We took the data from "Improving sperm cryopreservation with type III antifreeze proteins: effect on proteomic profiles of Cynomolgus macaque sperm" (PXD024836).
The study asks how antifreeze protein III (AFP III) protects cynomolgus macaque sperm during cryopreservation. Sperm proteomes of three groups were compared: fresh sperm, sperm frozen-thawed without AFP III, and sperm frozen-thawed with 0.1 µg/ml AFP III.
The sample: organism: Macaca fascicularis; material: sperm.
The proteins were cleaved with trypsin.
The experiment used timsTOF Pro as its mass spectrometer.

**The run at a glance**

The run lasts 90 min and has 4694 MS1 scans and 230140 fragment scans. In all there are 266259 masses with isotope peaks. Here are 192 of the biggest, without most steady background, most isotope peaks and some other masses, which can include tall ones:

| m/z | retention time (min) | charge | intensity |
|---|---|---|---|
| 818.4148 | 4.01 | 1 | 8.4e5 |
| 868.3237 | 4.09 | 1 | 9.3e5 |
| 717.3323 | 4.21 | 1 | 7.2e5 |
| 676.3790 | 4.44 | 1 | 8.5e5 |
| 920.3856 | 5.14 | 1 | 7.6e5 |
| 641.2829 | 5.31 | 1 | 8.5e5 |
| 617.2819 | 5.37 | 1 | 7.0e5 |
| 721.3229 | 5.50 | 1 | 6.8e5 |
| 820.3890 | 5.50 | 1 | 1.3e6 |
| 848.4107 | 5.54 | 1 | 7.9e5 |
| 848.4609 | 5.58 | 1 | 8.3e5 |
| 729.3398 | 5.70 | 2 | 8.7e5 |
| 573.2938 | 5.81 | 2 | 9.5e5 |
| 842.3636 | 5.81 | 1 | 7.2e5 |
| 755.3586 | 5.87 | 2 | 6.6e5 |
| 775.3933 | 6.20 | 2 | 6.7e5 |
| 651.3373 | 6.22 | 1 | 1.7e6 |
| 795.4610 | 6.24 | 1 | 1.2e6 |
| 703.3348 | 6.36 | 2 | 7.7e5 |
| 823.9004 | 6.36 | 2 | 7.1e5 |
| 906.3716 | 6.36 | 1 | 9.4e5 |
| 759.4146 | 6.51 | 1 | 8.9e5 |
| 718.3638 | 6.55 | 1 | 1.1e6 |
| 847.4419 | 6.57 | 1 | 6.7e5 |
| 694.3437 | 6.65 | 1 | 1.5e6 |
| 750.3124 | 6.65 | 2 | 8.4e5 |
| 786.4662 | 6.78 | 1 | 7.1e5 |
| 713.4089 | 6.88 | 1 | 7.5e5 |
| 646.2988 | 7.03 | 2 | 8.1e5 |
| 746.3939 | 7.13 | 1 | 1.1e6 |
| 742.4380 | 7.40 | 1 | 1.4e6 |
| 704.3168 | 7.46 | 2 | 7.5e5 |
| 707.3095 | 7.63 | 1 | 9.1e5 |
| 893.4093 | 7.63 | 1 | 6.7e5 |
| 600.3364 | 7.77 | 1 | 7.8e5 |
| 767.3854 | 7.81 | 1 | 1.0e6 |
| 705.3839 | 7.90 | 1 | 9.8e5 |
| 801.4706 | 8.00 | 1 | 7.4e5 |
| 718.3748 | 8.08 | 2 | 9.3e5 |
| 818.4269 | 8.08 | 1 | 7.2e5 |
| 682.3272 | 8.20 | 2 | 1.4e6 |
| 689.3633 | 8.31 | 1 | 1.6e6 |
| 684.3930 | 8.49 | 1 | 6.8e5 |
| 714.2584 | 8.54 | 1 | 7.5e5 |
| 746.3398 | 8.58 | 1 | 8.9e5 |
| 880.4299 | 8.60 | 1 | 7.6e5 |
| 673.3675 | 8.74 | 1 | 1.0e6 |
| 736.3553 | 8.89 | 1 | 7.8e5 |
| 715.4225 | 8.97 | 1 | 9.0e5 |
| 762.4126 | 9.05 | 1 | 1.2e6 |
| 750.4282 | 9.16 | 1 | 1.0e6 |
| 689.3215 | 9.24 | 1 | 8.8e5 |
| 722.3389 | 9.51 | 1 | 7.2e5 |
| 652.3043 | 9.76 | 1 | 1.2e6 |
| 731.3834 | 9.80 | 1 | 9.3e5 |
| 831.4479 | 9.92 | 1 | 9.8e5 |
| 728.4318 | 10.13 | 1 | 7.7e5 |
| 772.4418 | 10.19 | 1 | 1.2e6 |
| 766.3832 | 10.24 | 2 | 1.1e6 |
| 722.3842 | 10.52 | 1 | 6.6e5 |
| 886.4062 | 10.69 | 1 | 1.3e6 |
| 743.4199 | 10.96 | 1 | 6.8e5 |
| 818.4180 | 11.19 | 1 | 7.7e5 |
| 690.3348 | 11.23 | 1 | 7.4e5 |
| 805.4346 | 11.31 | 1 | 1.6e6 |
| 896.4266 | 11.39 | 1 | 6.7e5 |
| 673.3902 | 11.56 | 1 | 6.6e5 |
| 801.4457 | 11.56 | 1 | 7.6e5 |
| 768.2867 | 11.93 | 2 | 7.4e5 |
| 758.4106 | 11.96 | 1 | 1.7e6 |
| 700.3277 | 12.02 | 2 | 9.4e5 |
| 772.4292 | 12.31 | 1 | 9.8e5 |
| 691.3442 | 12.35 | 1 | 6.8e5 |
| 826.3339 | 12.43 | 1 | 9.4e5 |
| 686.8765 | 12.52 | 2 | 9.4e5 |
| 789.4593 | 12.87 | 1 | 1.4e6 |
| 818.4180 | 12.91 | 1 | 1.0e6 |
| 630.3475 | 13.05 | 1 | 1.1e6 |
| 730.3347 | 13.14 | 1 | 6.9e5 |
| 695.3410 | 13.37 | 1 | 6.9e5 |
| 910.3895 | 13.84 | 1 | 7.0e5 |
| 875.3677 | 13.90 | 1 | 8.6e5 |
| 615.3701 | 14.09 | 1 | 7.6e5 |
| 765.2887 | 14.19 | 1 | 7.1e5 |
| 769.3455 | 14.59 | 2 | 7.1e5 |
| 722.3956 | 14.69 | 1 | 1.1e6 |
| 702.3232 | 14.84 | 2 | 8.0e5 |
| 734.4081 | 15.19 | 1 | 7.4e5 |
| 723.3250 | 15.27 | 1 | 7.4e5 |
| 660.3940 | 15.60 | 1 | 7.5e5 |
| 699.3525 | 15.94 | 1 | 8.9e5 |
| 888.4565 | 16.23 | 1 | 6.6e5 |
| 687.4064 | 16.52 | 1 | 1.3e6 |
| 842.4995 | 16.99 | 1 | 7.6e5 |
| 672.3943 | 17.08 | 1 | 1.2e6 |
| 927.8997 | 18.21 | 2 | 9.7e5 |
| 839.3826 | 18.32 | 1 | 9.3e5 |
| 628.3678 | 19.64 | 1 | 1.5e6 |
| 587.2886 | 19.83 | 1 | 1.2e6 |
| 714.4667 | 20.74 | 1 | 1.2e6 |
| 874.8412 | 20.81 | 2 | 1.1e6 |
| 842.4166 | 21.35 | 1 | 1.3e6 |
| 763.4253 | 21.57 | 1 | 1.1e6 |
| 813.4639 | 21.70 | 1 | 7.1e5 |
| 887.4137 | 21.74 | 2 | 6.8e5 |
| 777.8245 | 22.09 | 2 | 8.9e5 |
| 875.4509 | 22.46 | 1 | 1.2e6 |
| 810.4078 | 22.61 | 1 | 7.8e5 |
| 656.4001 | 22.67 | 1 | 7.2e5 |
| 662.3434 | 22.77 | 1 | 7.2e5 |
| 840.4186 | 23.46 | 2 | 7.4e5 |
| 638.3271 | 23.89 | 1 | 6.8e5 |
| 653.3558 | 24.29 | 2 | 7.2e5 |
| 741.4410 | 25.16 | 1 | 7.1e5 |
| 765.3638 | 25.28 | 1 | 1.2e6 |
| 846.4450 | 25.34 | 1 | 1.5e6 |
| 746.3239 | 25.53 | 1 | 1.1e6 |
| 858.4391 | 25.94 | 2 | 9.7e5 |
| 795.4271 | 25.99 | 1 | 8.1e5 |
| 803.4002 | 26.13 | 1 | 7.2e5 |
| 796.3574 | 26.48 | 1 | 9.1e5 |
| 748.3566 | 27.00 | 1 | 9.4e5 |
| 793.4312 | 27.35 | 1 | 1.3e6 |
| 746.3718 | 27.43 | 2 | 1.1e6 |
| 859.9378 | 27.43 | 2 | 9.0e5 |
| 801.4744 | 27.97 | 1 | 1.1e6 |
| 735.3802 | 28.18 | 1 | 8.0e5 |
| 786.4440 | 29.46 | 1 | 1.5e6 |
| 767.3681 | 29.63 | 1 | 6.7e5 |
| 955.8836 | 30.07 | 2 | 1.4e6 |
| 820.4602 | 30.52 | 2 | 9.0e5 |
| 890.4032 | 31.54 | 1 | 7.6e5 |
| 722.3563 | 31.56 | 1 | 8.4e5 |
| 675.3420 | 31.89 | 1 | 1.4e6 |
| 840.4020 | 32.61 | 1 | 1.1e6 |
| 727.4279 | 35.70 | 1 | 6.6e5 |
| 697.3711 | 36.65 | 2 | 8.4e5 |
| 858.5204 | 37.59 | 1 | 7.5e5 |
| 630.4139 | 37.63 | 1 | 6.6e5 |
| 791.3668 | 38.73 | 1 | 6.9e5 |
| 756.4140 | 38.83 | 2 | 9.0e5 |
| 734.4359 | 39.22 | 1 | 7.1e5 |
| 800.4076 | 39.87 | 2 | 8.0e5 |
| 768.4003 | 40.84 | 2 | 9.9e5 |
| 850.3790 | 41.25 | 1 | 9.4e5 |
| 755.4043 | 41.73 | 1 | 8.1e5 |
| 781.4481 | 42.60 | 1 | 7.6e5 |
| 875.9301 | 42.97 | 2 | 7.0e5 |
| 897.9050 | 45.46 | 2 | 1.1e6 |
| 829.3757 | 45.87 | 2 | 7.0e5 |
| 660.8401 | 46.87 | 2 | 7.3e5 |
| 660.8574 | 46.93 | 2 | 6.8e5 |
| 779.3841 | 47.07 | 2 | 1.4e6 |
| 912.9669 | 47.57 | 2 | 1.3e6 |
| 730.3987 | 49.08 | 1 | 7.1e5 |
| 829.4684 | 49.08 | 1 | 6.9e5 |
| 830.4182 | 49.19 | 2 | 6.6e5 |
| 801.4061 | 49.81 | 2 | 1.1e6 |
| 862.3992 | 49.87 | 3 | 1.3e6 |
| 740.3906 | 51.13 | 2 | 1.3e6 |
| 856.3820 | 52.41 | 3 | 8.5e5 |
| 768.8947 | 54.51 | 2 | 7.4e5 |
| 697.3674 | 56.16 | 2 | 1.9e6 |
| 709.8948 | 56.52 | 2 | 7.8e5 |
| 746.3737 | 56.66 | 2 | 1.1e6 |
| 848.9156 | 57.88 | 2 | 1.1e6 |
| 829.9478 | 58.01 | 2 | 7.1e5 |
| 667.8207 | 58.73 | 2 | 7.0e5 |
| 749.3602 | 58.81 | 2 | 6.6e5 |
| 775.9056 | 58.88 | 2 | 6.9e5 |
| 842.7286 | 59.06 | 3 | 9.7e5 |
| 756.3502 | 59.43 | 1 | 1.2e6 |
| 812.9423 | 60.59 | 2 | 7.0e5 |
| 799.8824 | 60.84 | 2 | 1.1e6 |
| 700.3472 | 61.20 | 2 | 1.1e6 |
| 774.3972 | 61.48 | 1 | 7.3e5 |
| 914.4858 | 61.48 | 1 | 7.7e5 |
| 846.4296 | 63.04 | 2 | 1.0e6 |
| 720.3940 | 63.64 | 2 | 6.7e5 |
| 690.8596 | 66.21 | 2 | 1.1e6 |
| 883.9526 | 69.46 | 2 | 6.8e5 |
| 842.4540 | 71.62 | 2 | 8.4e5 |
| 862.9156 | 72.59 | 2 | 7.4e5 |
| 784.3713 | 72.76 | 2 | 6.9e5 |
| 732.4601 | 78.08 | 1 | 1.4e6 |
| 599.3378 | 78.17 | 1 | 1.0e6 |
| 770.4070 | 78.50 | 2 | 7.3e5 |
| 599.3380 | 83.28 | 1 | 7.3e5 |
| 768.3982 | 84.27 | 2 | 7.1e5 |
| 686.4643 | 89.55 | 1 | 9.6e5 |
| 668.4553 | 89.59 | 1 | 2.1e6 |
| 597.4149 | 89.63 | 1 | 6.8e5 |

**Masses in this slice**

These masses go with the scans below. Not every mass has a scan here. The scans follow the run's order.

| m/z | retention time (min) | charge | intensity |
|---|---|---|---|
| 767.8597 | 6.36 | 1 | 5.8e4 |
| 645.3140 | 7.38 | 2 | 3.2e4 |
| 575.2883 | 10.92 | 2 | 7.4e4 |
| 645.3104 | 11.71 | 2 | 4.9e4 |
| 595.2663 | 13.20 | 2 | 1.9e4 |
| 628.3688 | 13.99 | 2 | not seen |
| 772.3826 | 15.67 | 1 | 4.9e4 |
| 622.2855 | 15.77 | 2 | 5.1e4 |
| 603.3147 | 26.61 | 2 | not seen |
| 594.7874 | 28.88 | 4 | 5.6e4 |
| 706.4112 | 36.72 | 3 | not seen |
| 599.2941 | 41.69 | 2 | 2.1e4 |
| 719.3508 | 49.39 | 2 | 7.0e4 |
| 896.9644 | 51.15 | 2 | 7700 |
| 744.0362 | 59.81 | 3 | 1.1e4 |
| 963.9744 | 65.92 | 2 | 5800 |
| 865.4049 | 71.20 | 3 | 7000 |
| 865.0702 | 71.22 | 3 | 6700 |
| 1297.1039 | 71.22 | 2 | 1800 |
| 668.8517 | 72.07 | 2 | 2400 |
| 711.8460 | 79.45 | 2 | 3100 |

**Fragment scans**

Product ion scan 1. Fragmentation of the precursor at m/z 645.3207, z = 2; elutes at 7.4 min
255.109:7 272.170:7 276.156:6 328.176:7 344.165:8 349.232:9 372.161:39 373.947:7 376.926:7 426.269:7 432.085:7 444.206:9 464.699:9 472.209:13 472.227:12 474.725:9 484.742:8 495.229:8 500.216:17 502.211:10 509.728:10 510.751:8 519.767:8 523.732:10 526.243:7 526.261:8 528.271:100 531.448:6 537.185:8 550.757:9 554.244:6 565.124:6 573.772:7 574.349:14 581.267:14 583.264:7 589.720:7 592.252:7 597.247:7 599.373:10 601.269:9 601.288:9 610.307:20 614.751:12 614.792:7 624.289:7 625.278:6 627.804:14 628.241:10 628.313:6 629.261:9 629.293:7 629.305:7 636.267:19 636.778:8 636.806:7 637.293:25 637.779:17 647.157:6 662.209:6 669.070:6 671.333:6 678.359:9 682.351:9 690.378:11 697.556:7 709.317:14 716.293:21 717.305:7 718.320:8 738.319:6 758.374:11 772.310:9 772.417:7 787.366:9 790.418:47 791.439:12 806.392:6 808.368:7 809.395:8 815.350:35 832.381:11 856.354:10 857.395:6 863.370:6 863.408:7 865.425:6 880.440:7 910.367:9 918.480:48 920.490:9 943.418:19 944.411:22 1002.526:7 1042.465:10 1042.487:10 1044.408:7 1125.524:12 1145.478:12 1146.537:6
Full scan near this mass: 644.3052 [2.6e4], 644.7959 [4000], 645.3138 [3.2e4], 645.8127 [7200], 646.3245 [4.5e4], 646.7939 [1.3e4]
Peptide candidates:
* AYHQTDVQVTK (99%)
Ion assignments:
mz,ion
344.165,a3
372.161,b3
444.206,internal QTDV
472.209,b8(2+)
472.227,a4
500.216,b4
519.767,y9-NH3(2+)
528.271,y9(2+)
574.349,y5
583.264,b5-H2O
601.269,b5
601.288,y10-NH3(2+)
636.806,p-NH3(2+)
716.293,b6
772.417,y7-H2O
787.366,a7
790.418,y7
815.350,b7
918.480,y8
943.418,b8
1042.487,b9
1125.524,b10-H2O

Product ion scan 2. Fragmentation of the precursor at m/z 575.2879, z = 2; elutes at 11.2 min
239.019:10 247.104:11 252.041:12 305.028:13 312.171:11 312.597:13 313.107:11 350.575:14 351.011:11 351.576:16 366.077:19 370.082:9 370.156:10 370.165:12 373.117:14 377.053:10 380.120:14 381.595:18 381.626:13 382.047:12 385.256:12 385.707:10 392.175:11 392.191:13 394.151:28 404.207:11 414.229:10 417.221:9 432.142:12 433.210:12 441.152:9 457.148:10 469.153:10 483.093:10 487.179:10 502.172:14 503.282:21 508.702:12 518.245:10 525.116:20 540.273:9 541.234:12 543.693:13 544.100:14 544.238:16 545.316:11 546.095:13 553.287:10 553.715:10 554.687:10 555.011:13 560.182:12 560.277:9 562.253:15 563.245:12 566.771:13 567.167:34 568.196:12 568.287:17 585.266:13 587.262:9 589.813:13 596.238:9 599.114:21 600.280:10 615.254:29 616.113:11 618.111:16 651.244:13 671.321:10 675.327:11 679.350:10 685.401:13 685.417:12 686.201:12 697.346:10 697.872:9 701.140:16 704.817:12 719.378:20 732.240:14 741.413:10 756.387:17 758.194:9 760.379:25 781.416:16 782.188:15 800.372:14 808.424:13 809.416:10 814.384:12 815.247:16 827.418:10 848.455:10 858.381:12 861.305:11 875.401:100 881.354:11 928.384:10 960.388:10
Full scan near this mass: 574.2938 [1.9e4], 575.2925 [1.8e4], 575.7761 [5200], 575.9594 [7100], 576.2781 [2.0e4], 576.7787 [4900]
Peptide candidates: unassigned

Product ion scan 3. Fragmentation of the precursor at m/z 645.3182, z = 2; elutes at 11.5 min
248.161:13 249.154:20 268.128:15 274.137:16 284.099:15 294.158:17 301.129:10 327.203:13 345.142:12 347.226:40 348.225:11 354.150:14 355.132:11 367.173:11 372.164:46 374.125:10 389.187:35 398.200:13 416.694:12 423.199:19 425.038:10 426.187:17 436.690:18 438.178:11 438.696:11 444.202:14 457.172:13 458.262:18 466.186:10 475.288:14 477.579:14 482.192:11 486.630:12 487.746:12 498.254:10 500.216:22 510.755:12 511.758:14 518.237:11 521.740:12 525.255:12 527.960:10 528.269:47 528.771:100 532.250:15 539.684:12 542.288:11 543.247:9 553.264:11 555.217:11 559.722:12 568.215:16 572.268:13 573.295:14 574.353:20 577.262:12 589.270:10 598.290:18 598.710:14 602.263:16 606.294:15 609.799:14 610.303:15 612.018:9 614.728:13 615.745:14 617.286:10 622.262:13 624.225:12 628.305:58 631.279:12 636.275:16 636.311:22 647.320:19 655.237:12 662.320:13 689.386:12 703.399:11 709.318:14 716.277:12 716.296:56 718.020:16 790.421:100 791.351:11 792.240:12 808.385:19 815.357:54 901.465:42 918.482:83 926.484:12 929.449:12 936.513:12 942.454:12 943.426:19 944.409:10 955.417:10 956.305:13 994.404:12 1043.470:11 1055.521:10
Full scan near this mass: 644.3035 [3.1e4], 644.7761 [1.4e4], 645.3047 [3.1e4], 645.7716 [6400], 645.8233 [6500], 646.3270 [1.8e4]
The same precursor as scan 1, but 4 min later. Recurring here: that scan's b4, b6, b7, b8, y5, y7, y8 and y9(2+).
Peptide candidates:
* AYHQTDVQVTK (99%)
Ion assignments:
mz,ion
248.161,y2
347.226,y3
354.150,b3-H2O
372.164,b3
444.202,internal QTDV
458.262,y4-NH3
475.288,y4
482.192,internal HQTD
500.216,b4
521.740,b9(2+)
528.269,y9(2+)
572.268,b10(2+)
574.353,y5
609.799,y10(2+)
610.303,y10(2+) M+1
636.311,p-H2O(2+)
689.386,y6
716.296,b6
790.421,y7
815.357,b7
901.465,y8-NH3
918.482,y8
943.426,b8
1055.521,y9

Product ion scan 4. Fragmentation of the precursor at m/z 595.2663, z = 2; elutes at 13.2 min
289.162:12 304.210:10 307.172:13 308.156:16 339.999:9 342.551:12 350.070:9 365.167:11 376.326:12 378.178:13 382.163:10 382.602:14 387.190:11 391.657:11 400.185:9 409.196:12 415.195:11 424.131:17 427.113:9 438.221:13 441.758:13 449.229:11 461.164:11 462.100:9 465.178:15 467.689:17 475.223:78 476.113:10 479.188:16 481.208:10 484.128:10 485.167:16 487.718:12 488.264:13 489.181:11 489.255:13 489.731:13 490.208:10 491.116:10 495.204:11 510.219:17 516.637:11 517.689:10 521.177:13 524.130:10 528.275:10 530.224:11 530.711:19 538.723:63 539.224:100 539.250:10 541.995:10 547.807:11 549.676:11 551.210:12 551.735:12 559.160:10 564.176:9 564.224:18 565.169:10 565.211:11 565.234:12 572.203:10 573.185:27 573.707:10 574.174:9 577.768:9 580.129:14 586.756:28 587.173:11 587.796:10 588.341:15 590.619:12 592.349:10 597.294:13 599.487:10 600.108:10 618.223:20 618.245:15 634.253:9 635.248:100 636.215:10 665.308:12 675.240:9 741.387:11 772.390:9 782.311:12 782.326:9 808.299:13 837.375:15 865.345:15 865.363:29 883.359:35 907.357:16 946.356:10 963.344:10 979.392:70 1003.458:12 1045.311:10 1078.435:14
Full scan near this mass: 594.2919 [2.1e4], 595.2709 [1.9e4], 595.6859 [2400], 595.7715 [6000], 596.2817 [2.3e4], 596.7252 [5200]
Peptide candidates:
* LPNT[-18.0106]FC[+57.0215]GENR (90%)
Ion assignments:
mz,ion
289.162,y2
307.172,b3-H2O
308.156,b3-NH3
475.223,y4
481.208,y8-H2O(2+)
490.208,y8(2+)
530.224,y9-NH3(2+)
538.723,y9(2+)
586.756,p-NH3(2+)
618.223,y5-NH3
635.248,y5
782.326,y6
865.363,y7
883.359,b8-H2O
979.392,y8

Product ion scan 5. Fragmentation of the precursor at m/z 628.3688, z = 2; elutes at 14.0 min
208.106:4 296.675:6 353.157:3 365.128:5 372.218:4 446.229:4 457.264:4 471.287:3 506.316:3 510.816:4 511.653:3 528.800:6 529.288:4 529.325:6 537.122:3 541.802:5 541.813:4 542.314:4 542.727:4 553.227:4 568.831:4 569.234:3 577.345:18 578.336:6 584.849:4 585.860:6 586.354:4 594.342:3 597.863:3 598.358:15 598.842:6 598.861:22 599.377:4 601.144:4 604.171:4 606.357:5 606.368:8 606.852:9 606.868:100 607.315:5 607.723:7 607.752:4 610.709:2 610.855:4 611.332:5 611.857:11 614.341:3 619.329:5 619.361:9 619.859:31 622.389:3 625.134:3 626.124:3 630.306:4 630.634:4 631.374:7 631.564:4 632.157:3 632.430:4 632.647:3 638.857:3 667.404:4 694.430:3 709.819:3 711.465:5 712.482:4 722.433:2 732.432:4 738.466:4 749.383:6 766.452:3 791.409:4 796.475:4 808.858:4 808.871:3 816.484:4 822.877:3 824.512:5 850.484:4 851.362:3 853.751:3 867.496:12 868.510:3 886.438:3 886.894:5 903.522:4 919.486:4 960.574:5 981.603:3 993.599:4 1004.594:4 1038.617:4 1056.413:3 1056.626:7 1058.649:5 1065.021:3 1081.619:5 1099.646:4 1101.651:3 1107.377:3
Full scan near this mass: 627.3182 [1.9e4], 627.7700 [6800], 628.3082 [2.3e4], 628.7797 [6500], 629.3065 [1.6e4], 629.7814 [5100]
Peptide candidates:
* RPVK[+43.0058]TLELTR (70%)
Ion assignments:
mz,ion
372.218,y3-NH3
506.316,b4-H2O
541.813,y9-NH3(2+)
542.314,y9-NH3(2+) M+1
614.341,y5-NH3
619.361,p-H2O(2+)
619.859,p-NH3(2+)
631.374,y5
732.432,y6
738.466,b6
850.484,b7-NH3
867.496,b7
903.522,y7
1081.619,b9
1099.646,y9

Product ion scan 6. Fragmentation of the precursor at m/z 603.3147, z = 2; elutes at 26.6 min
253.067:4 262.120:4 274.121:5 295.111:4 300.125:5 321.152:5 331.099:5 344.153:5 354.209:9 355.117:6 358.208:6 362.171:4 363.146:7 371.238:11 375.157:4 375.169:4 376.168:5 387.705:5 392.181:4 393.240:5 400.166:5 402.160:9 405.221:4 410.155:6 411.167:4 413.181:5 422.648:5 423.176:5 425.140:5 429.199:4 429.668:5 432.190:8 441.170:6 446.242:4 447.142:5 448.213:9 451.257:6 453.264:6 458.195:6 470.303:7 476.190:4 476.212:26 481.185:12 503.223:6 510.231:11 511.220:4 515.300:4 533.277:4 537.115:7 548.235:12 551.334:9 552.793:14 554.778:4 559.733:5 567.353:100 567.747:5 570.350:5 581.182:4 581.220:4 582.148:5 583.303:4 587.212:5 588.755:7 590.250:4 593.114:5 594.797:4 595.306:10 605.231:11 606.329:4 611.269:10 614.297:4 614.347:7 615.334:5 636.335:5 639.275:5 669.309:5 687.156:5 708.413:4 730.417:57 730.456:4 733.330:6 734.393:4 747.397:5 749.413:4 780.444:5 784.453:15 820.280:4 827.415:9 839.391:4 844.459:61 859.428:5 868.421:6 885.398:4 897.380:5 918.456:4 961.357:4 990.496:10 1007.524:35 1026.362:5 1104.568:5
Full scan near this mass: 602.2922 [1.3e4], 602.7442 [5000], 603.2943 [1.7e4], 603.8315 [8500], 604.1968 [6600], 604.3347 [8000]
Peptide candidates:
* TPYNYPVPVR (99%)
Ion assignments:
mz,ion
344.153,b3-H2O
354.209,y3-NH3
362.171,b3
371.238,y3
441.170,internal YNY
448.213,a4
458.195,b4-H2O
470.303,y4
476.212,b4
552.793,y9(2+)
567.353,y5
594.797,p-NH3(2+)
639.275,b5
730.417,y6
844.459,y7
990.496,y8-NH3
1007.524,y8
1104.568,y9

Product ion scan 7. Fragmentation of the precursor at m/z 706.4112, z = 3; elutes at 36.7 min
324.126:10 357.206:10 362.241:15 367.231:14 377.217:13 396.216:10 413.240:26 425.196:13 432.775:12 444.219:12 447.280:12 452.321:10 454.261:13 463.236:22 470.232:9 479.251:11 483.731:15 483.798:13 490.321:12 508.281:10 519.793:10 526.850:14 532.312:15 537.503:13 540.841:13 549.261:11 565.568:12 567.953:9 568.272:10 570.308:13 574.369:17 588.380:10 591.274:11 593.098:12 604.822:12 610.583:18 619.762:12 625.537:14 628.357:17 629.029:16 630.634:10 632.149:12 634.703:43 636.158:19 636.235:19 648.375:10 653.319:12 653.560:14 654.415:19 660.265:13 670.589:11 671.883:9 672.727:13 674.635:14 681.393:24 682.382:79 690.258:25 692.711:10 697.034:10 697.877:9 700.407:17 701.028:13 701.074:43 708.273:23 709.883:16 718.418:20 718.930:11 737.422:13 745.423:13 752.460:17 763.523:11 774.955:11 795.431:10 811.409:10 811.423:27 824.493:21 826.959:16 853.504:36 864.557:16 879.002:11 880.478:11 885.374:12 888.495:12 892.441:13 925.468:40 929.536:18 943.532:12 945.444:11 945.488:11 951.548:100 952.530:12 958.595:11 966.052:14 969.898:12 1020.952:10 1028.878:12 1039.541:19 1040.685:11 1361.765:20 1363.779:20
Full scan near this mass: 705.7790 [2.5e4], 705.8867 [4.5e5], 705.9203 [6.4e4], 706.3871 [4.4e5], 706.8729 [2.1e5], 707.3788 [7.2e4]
Peptide candidates:
* SKPTTLKPIILNEIIDGHK (50%)
* SKPTTLKPIILNEIVDAHK (40%)
Another sequence also explains some of the peaks.
Ion assignments, taking the likeliest candidate:
mz,ion
396.216,b4-H2O
452.321,internal LKPI
463.236,y8(2+)
483.798,b9(2+)
628.357,b6
634.703,y17(3+)
681.393,y12(2+)
682.382,y6
700.407,p-H2O(3+)
718.418,b13(2+)
811.423,y7
853.504,b8
925.468,y8
951.548,y17(2+)
1361.765,y12

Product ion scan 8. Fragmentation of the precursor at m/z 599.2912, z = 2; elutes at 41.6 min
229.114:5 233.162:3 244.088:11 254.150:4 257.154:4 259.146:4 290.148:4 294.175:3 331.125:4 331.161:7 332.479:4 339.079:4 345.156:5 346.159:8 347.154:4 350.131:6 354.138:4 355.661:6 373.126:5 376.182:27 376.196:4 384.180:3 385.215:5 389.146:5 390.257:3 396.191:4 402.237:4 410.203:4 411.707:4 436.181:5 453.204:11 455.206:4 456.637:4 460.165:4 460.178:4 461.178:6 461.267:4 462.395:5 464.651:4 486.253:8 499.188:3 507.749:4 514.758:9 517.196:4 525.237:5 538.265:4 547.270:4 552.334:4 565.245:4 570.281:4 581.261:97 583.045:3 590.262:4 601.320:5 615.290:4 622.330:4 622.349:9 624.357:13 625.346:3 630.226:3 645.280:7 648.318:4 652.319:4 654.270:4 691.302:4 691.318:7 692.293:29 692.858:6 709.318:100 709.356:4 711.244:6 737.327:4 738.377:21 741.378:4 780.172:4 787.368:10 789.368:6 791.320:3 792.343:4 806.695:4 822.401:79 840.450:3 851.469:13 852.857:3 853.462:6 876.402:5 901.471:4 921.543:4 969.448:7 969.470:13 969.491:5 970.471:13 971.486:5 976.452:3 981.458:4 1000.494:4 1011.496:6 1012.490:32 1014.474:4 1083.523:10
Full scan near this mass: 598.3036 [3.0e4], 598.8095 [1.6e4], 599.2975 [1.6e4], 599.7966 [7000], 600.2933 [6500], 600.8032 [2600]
Peptide candidates:
* DLFLQGAYDR (99%)
Ion assignments:
mz,ion
229.114,b2
346.159,y6-H2O(2+)
350.131,internal AYD
376.182,b3
411.707,y7(2+)
436.181,y3-NH3
453.204,y3
581.261,y5
691.302,y6-H2O
692.293,y6-NH3
709.318,y6
822.401,y7
969.470,y8
970.471,y8 M+1

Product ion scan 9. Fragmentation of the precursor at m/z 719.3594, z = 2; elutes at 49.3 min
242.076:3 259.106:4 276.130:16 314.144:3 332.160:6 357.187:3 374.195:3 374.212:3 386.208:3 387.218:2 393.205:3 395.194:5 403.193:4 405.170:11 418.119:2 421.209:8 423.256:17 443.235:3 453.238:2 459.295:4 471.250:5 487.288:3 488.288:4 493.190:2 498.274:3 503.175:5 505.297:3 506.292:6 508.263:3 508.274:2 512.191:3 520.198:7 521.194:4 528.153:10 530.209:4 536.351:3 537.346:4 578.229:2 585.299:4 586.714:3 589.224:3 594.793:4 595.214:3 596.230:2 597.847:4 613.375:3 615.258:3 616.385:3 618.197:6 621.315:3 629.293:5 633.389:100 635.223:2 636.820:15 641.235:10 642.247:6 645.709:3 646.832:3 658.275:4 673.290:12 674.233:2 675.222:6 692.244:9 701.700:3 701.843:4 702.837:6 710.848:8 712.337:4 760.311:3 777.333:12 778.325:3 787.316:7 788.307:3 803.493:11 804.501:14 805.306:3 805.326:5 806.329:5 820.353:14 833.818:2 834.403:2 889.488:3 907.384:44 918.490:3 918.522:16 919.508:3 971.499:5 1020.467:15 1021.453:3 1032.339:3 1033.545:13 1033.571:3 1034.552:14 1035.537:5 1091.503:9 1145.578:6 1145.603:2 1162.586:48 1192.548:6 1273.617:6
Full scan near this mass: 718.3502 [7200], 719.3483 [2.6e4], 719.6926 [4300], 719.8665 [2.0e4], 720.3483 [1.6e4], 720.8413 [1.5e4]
Peptide candidates:
* FQEDDGIPLYLK (99%)
Ion assignments:
mz,ion
259.106,b2-NH3
276.130,b2
405.170,b3
423.256,y3
487.288,internal IPLY
503.175,b4-NH3
508.274,y9-H2O(2+)
520.198,b4
618.197,b5-NH3
633.389,y5
635.223,b5
636.820,y11-H2O(2+)
674.233,b6-H2O
675.222,b6-NH3
692.244,b6
710.848,p-NH3(2+)
777.333,a7
787.316,b7-H2O
788.307,b7-NH3
803.493,y7
805.326,b7
918.522,y8
1033.545,y9
1034.552,y9 M+1
1162.586,y10

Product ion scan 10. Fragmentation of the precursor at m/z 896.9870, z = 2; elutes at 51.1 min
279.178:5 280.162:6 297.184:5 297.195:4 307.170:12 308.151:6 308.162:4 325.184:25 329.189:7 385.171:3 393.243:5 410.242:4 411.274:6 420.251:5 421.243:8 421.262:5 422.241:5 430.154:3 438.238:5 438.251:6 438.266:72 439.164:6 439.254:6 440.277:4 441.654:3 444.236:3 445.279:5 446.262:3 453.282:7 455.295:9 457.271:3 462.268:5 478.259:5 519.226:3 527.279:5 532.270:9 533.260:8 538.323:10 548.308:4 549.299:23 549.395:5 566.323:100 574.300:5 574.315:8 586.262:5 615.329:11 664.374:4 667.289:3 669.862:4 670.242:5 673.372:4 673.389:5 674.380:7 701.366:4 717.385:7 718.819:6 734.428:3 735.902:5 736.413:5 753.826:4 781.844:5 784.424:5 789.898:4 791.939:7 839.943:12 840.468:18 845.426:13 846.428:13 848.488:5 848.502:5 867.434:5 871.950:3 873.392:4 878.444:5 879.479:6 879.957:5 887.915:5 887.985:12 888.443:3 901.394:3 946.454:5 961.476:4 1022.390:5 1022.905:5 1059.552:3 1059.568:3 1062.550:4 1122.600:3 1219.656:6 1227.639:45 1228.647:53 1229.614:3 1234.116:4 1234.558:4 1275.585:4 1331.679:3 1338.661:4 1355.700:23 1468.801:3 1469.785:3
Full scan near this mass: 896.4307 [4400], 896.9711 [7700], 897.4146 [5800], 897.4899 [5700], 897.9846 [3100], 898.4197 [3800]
Peptide candidates:
* NPLLQPALTGDVEGLQK (99%)
Ion assignments:
mz,ion
297.195,a3
307.170,b3-H2O
308.162,b3-NH3
325.184,b3
420.251,b4-H2O
421.243,b4-NH3
438.266,b4
445.279,y4
548.308,b5-H2O
549.299,b5-NH3
566.323,b5
574.315,y5
673.389,y6
717.385,b7-NH3
734.428,b7
845.426,y8
846.428,y8 M+1
887.985,p-H2O(2+)
1059.568,y10
1219.656,b12
1227.639,y12
1228.647,y12 M+1
1331.679,b13-NH3
1338.661,y13-NH3
1355.700,y13
1468.801,y14

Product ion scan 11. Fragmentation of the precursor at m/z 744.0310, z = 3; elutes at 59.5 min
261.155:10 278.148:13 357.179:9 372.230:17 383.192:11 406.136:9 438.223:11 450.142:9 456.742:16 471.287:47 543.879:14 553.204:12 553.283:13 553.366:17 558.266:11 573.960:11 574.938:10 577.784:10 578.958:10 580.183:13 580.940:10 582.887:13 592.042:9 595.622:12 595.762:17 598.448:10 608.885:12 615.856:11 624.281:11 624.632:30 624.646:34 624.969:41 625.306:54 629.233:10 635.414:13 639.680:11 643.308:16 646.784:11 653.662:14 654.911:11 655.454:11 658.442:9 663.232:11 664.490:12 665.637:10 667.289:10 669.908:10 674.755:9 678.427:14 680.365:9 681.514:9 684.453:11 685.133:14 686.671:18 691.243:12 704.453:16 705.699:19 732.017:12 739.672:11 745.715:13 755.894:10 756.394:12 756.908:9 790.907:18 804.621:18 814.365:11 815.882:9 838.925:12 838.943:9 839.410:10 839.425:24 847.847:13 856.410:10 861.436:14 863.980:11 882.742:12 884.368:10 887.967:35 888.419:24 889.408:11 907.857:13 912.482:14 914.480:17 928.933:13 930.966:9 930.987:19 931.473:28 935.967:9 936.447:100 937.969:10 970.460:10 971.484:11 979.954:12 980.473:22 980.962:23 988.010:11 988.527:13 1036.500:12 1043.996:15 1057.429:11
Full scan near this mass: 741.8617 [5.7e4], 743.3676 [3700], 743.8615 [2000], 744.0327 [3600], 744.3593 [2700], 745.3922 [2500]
Peptide candidates:
* ASLSPPS[+79.9663]PPKEFPSWAPLNK (95%)
Ion assignments:
mz,ion
261.155,y2
438.223,b5-H2O
456.742,y8(2+)
471.287,y4
553.283,b6
755.894,y13(2+)
756.394,y13(2+) M+1
838.943,y15-H3PO4(2+)
839.410,y14(2+)
912.482,y8
928.933,b17(2+)
930.987,y17-H3PO4(2+)
936.447,y16(2+)
979.954,y17(2+)
1036.500,y18(2+)

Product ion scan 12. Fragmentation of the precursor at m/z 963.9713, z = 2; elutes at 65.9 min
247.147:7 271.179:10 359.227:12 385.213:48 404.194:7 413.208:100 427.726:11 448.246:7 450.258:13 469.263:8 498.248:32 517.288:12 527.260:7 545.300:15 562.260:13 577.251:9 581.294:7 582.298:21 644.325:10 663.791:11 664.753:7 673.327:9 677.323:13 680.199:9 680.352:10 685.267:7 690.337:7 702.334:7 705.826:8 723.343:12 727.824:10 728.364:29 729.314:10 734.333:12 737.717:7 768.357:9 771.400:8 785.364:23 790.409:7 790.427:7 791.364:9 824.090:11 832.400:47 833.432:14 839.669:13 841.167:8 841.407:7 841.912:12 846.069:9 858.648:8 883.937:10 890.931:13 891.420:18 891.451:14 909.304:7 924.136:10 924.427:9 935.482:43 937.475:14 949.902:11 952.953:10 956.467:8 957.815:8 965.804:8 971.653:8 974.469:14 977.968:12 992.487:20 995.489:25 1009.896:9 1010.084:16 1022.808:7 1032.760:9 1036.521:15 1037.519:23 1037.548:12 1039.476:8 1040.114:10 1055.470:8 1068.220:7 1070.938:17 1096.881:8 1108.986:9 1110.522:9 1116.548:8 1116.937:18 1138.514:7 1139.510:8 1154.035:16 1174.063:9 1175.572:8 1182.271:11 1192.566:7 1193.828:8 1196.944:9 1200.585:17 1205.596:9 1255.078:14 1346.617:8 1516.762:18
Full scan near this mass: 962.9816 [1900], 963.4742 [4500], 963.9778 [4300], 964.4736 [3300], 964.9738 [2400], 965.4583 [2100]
Peptide candidates:
* AGGAGVPAFYTPTGYGTLVQ (90%)
Ion assignments:
mz,ion
359.227,y3
385.213,a6
413.208,b6
517.288,y5
581.294,b8
677.323,internal PAFYTP
680.352,y6
728.364,b9
891.451,b10
935.482,y9
974.469,b11-H2O
992.487,b11
1036.521,y10

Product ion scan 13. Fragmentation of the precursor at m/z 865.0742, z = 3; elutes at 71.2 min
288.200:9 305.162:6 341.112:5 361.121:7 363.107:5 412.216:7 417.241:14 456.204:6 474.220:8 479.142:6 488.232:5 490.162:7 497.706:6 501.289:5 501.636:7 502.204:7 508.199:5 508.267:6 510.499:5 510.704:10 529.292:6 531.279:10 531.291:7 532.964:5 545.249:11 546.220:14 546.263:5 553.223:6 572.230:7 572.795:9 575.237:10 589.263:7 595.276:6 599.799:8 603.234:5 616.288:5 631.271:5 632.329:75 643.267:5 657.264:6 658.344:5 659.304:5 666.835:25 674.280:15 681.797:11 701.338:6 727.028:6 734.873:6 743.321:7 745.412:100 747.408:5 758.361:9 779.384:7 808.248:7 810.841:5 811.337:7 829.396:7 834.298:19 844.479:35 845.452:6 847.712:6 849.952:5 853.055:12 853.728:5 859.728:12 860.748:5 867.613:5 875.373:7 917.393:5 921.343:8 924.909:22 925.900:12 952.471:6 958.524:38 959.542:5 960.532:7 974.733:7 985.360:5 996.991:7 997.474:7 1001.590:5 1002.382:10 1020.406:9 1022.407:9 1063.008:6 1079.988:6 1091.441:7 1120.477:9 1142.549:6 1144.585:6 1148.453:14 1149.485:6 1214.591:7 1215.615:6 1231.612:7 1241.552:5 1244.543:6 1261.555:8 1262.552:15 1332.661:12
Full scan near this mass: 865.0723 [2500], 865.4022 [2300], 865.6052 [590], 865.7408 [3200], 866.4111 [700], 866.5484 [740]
Peptide candidates:
* LNEDMAC[+57.0215]SVAGITSDANVLTNELR (99%)
Ion assignments:
mz,ion
288.200,y2
417.241,y3
531.291,y4
572.795,y10(2+)
603.234,b5
632.329,y5
666.835,y12(2+)
674.280,b6
745.412,y6
834.298,b7
844.479,y7
921.343,b8
958.524,y8
1002.382,b9-H2O
1020.406,b9
1091.441,b10
1144.585,y10
1148.453,b11
1214.591,y11-NH3
1231.612,y11
1261.555,b12
1332.661,y12

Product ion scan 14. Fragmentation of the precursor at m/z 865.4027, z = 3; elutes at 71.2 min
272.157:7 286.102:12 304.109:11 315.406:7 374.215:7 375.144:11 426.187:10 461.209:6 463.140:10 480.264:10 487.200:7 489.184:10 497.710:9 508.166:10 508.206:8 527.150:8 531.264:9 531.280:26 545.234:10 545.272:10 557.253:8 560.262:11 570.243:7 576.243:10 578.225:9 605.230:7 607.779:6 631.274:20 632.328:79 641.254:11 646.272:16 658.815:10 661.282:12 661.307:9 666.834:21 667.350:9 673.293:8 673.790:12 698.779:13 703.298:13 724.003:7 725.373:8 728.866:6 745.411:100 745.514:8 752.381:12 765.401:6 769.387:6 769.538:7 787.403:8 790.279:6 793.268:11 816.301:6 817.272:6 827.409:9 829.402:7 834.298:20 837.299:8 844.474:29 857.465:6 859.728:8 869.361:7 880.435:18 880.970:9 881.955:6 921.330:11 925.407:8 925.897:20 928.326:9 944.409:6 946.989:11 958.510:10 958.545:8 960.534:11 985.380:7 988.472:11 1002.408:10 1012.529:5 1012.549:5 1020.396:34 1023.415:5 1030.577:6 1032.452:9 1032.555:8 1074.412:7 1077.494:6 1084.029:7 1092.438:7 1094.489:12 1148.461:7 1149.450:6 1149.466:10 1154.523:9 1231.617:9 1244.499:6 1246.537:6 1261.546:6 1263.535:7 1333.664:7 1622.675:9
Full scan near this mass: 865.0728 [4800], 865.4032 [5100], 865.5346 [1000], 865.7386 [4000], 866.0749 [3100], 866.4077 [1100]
Peptide candidates:
* LNEDMAC[+57.0215]SVAGITSDANVLTNELR with an M+1 precursor (90%)
Ion assignments:
mz,ion
272.157,internal GIT
304.109,internal TSD
375.144,internal TSDA
531.280,y4
632.328,y5
666.834,y12(2+)
745.411,y6
787.403,y15(2+)
816.301,b7-H2O
817.272,b7-NH3
834.298,b7
844.474,y7
880.435,y17(2+)
921.330,b8
958.510,y8
1002.408,b9-H2O
1012.549,y9-NH3
1020.396,b9
1074.412,b10-NH3
1148.461,b11
1149.466,b11 M+1
1231.617,y11
1244.499,b12-NH3
1261.546,b12

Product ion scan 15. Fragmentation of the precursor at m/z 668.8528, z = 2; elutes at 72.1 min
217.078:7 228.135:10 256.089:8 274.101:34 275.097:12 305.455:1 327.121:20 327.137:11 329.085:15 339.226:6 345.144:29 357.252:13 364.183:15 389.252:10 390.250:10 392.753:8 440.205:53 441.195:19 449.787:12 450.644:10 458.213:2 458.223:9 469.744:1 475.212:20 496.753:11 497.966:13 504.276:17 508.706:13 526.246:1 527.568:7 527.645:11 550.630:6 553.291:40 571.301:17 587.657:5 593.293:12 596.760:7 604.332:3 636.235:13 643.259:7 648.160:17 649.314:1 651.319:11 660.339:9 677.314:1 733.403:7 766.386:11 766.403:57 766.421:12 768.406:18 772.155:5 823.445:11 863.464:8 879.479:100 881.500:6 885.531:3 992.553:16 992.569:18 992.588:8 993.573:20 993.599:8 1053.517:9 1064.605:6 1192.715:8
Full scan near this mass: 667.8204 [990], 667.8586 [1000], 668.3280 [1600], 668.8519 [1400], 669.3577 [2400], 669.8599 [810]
Peptide candidates:
* DQTLLQAEPPKP (40%)
Ion assignments:
mz,ion
327.121,b3-H2O
345.144,b3
440.205,b4-H2O
441.195,b4-NH3
458.223,b4
553.291,b5-H2O
571.301,b5
660.339,p-NH3(2+)
766.403,y7
879.479,y8
992.569,y9
993.573,y9 M+1

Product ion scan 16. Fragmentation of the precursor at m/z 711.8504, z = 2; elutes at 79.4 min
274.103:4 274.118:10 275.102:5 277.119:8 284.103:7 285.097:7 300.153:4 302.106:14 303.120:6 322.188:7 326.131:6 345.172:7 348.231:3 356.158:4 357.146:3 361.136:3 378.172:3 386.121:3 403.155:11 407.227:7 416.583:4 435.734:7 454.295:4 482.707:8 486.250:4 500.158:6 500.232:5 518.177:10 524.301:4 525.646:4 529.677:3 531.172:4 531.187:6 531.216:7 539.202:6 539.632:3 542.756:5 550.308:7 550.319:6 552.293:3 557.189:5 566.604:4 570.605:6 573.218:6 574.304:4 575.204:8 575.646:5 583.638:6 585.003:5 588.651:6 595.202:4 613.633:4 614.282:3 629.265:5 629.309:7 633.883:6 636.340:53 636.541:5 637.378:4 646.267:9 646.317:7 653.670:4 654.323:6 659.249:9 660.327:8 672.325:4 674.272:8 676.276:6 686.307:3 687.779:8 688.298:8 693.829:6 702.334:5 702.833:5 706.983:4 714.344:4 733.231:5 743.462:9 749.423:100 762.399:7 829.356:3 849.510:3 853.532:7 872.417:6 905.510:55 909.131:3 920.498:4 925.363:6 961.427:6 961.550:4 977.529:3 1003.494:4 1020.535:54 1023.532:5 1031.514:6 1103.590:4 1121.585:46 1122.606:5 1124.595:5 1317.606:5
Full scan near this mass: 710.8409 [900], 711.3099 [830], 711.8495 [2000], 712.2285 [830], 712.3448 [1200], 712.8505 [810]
Peptide candidates:
* DWTDGVLSNIFR (99%)
Ion assignments:
mz,ion
274.103,internal TDG
274.118,a2
284.103,b2-H2O
322.188,y2
403.155,b3
552.293,y10-H2O(2+)
557.189,b5-H2O
575.204,b5
636.340,y5
674.272,b6
749.423,y6
905.510,y8
1020.535,y9
1121.585,y10

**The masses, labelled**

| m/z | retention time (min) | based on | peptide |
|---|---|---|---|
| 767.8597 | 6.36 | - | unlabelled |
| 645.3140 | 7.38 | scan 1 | AYHQTDVQVTK |
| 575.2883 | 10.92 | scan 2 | unlabelled |
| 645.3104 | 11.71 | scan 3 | AYHQTDVQVTK |
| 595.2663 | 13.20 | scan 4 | LPNT[-18.0106]FC[+57.0215]GENR |
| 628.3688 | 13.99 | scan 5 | RPVK[+43.0058]TLELTR (uncertain) |
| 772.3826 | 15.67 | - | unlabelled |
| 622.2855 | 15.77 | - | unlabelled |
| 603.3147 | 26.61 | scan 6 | TPYNYPVPVR |
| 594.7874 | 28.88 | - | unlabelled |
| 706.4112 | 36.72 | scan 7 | SKPTTLKPIILNEIIDGHK (only a guess) |
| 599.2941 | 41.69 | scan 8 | DLFLQGAYDR |
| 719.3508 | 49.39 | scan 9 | FQEDDGIPLYLK |
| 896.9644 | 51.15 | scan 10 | NPLLQPALTGDVEGLQK |
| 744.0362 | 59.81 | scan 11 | ASLSPPS[+79.9663]PPKEFPSWAPLNK |
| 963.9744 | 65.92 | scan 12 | AGGAGVPAFYTPTGYGTLVQ |
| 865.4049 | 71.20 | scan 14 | LNEDMAC[+57.0215]SVAGITSDANVLTNELR with an M+1 precursor |
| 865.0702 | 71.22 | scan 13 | LNEDMAC[+57.0215]SVAGITSDANVLTNELR |
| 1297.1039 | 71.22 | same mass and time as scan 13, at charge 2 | LNEDMAC[+57.0215]SVAGITSDANVLTNELR |
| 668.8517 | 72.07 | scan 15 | DQTLLQAEPPKP (only a guess) |
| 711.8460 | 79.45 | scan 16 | DWTDGVLSNIFR |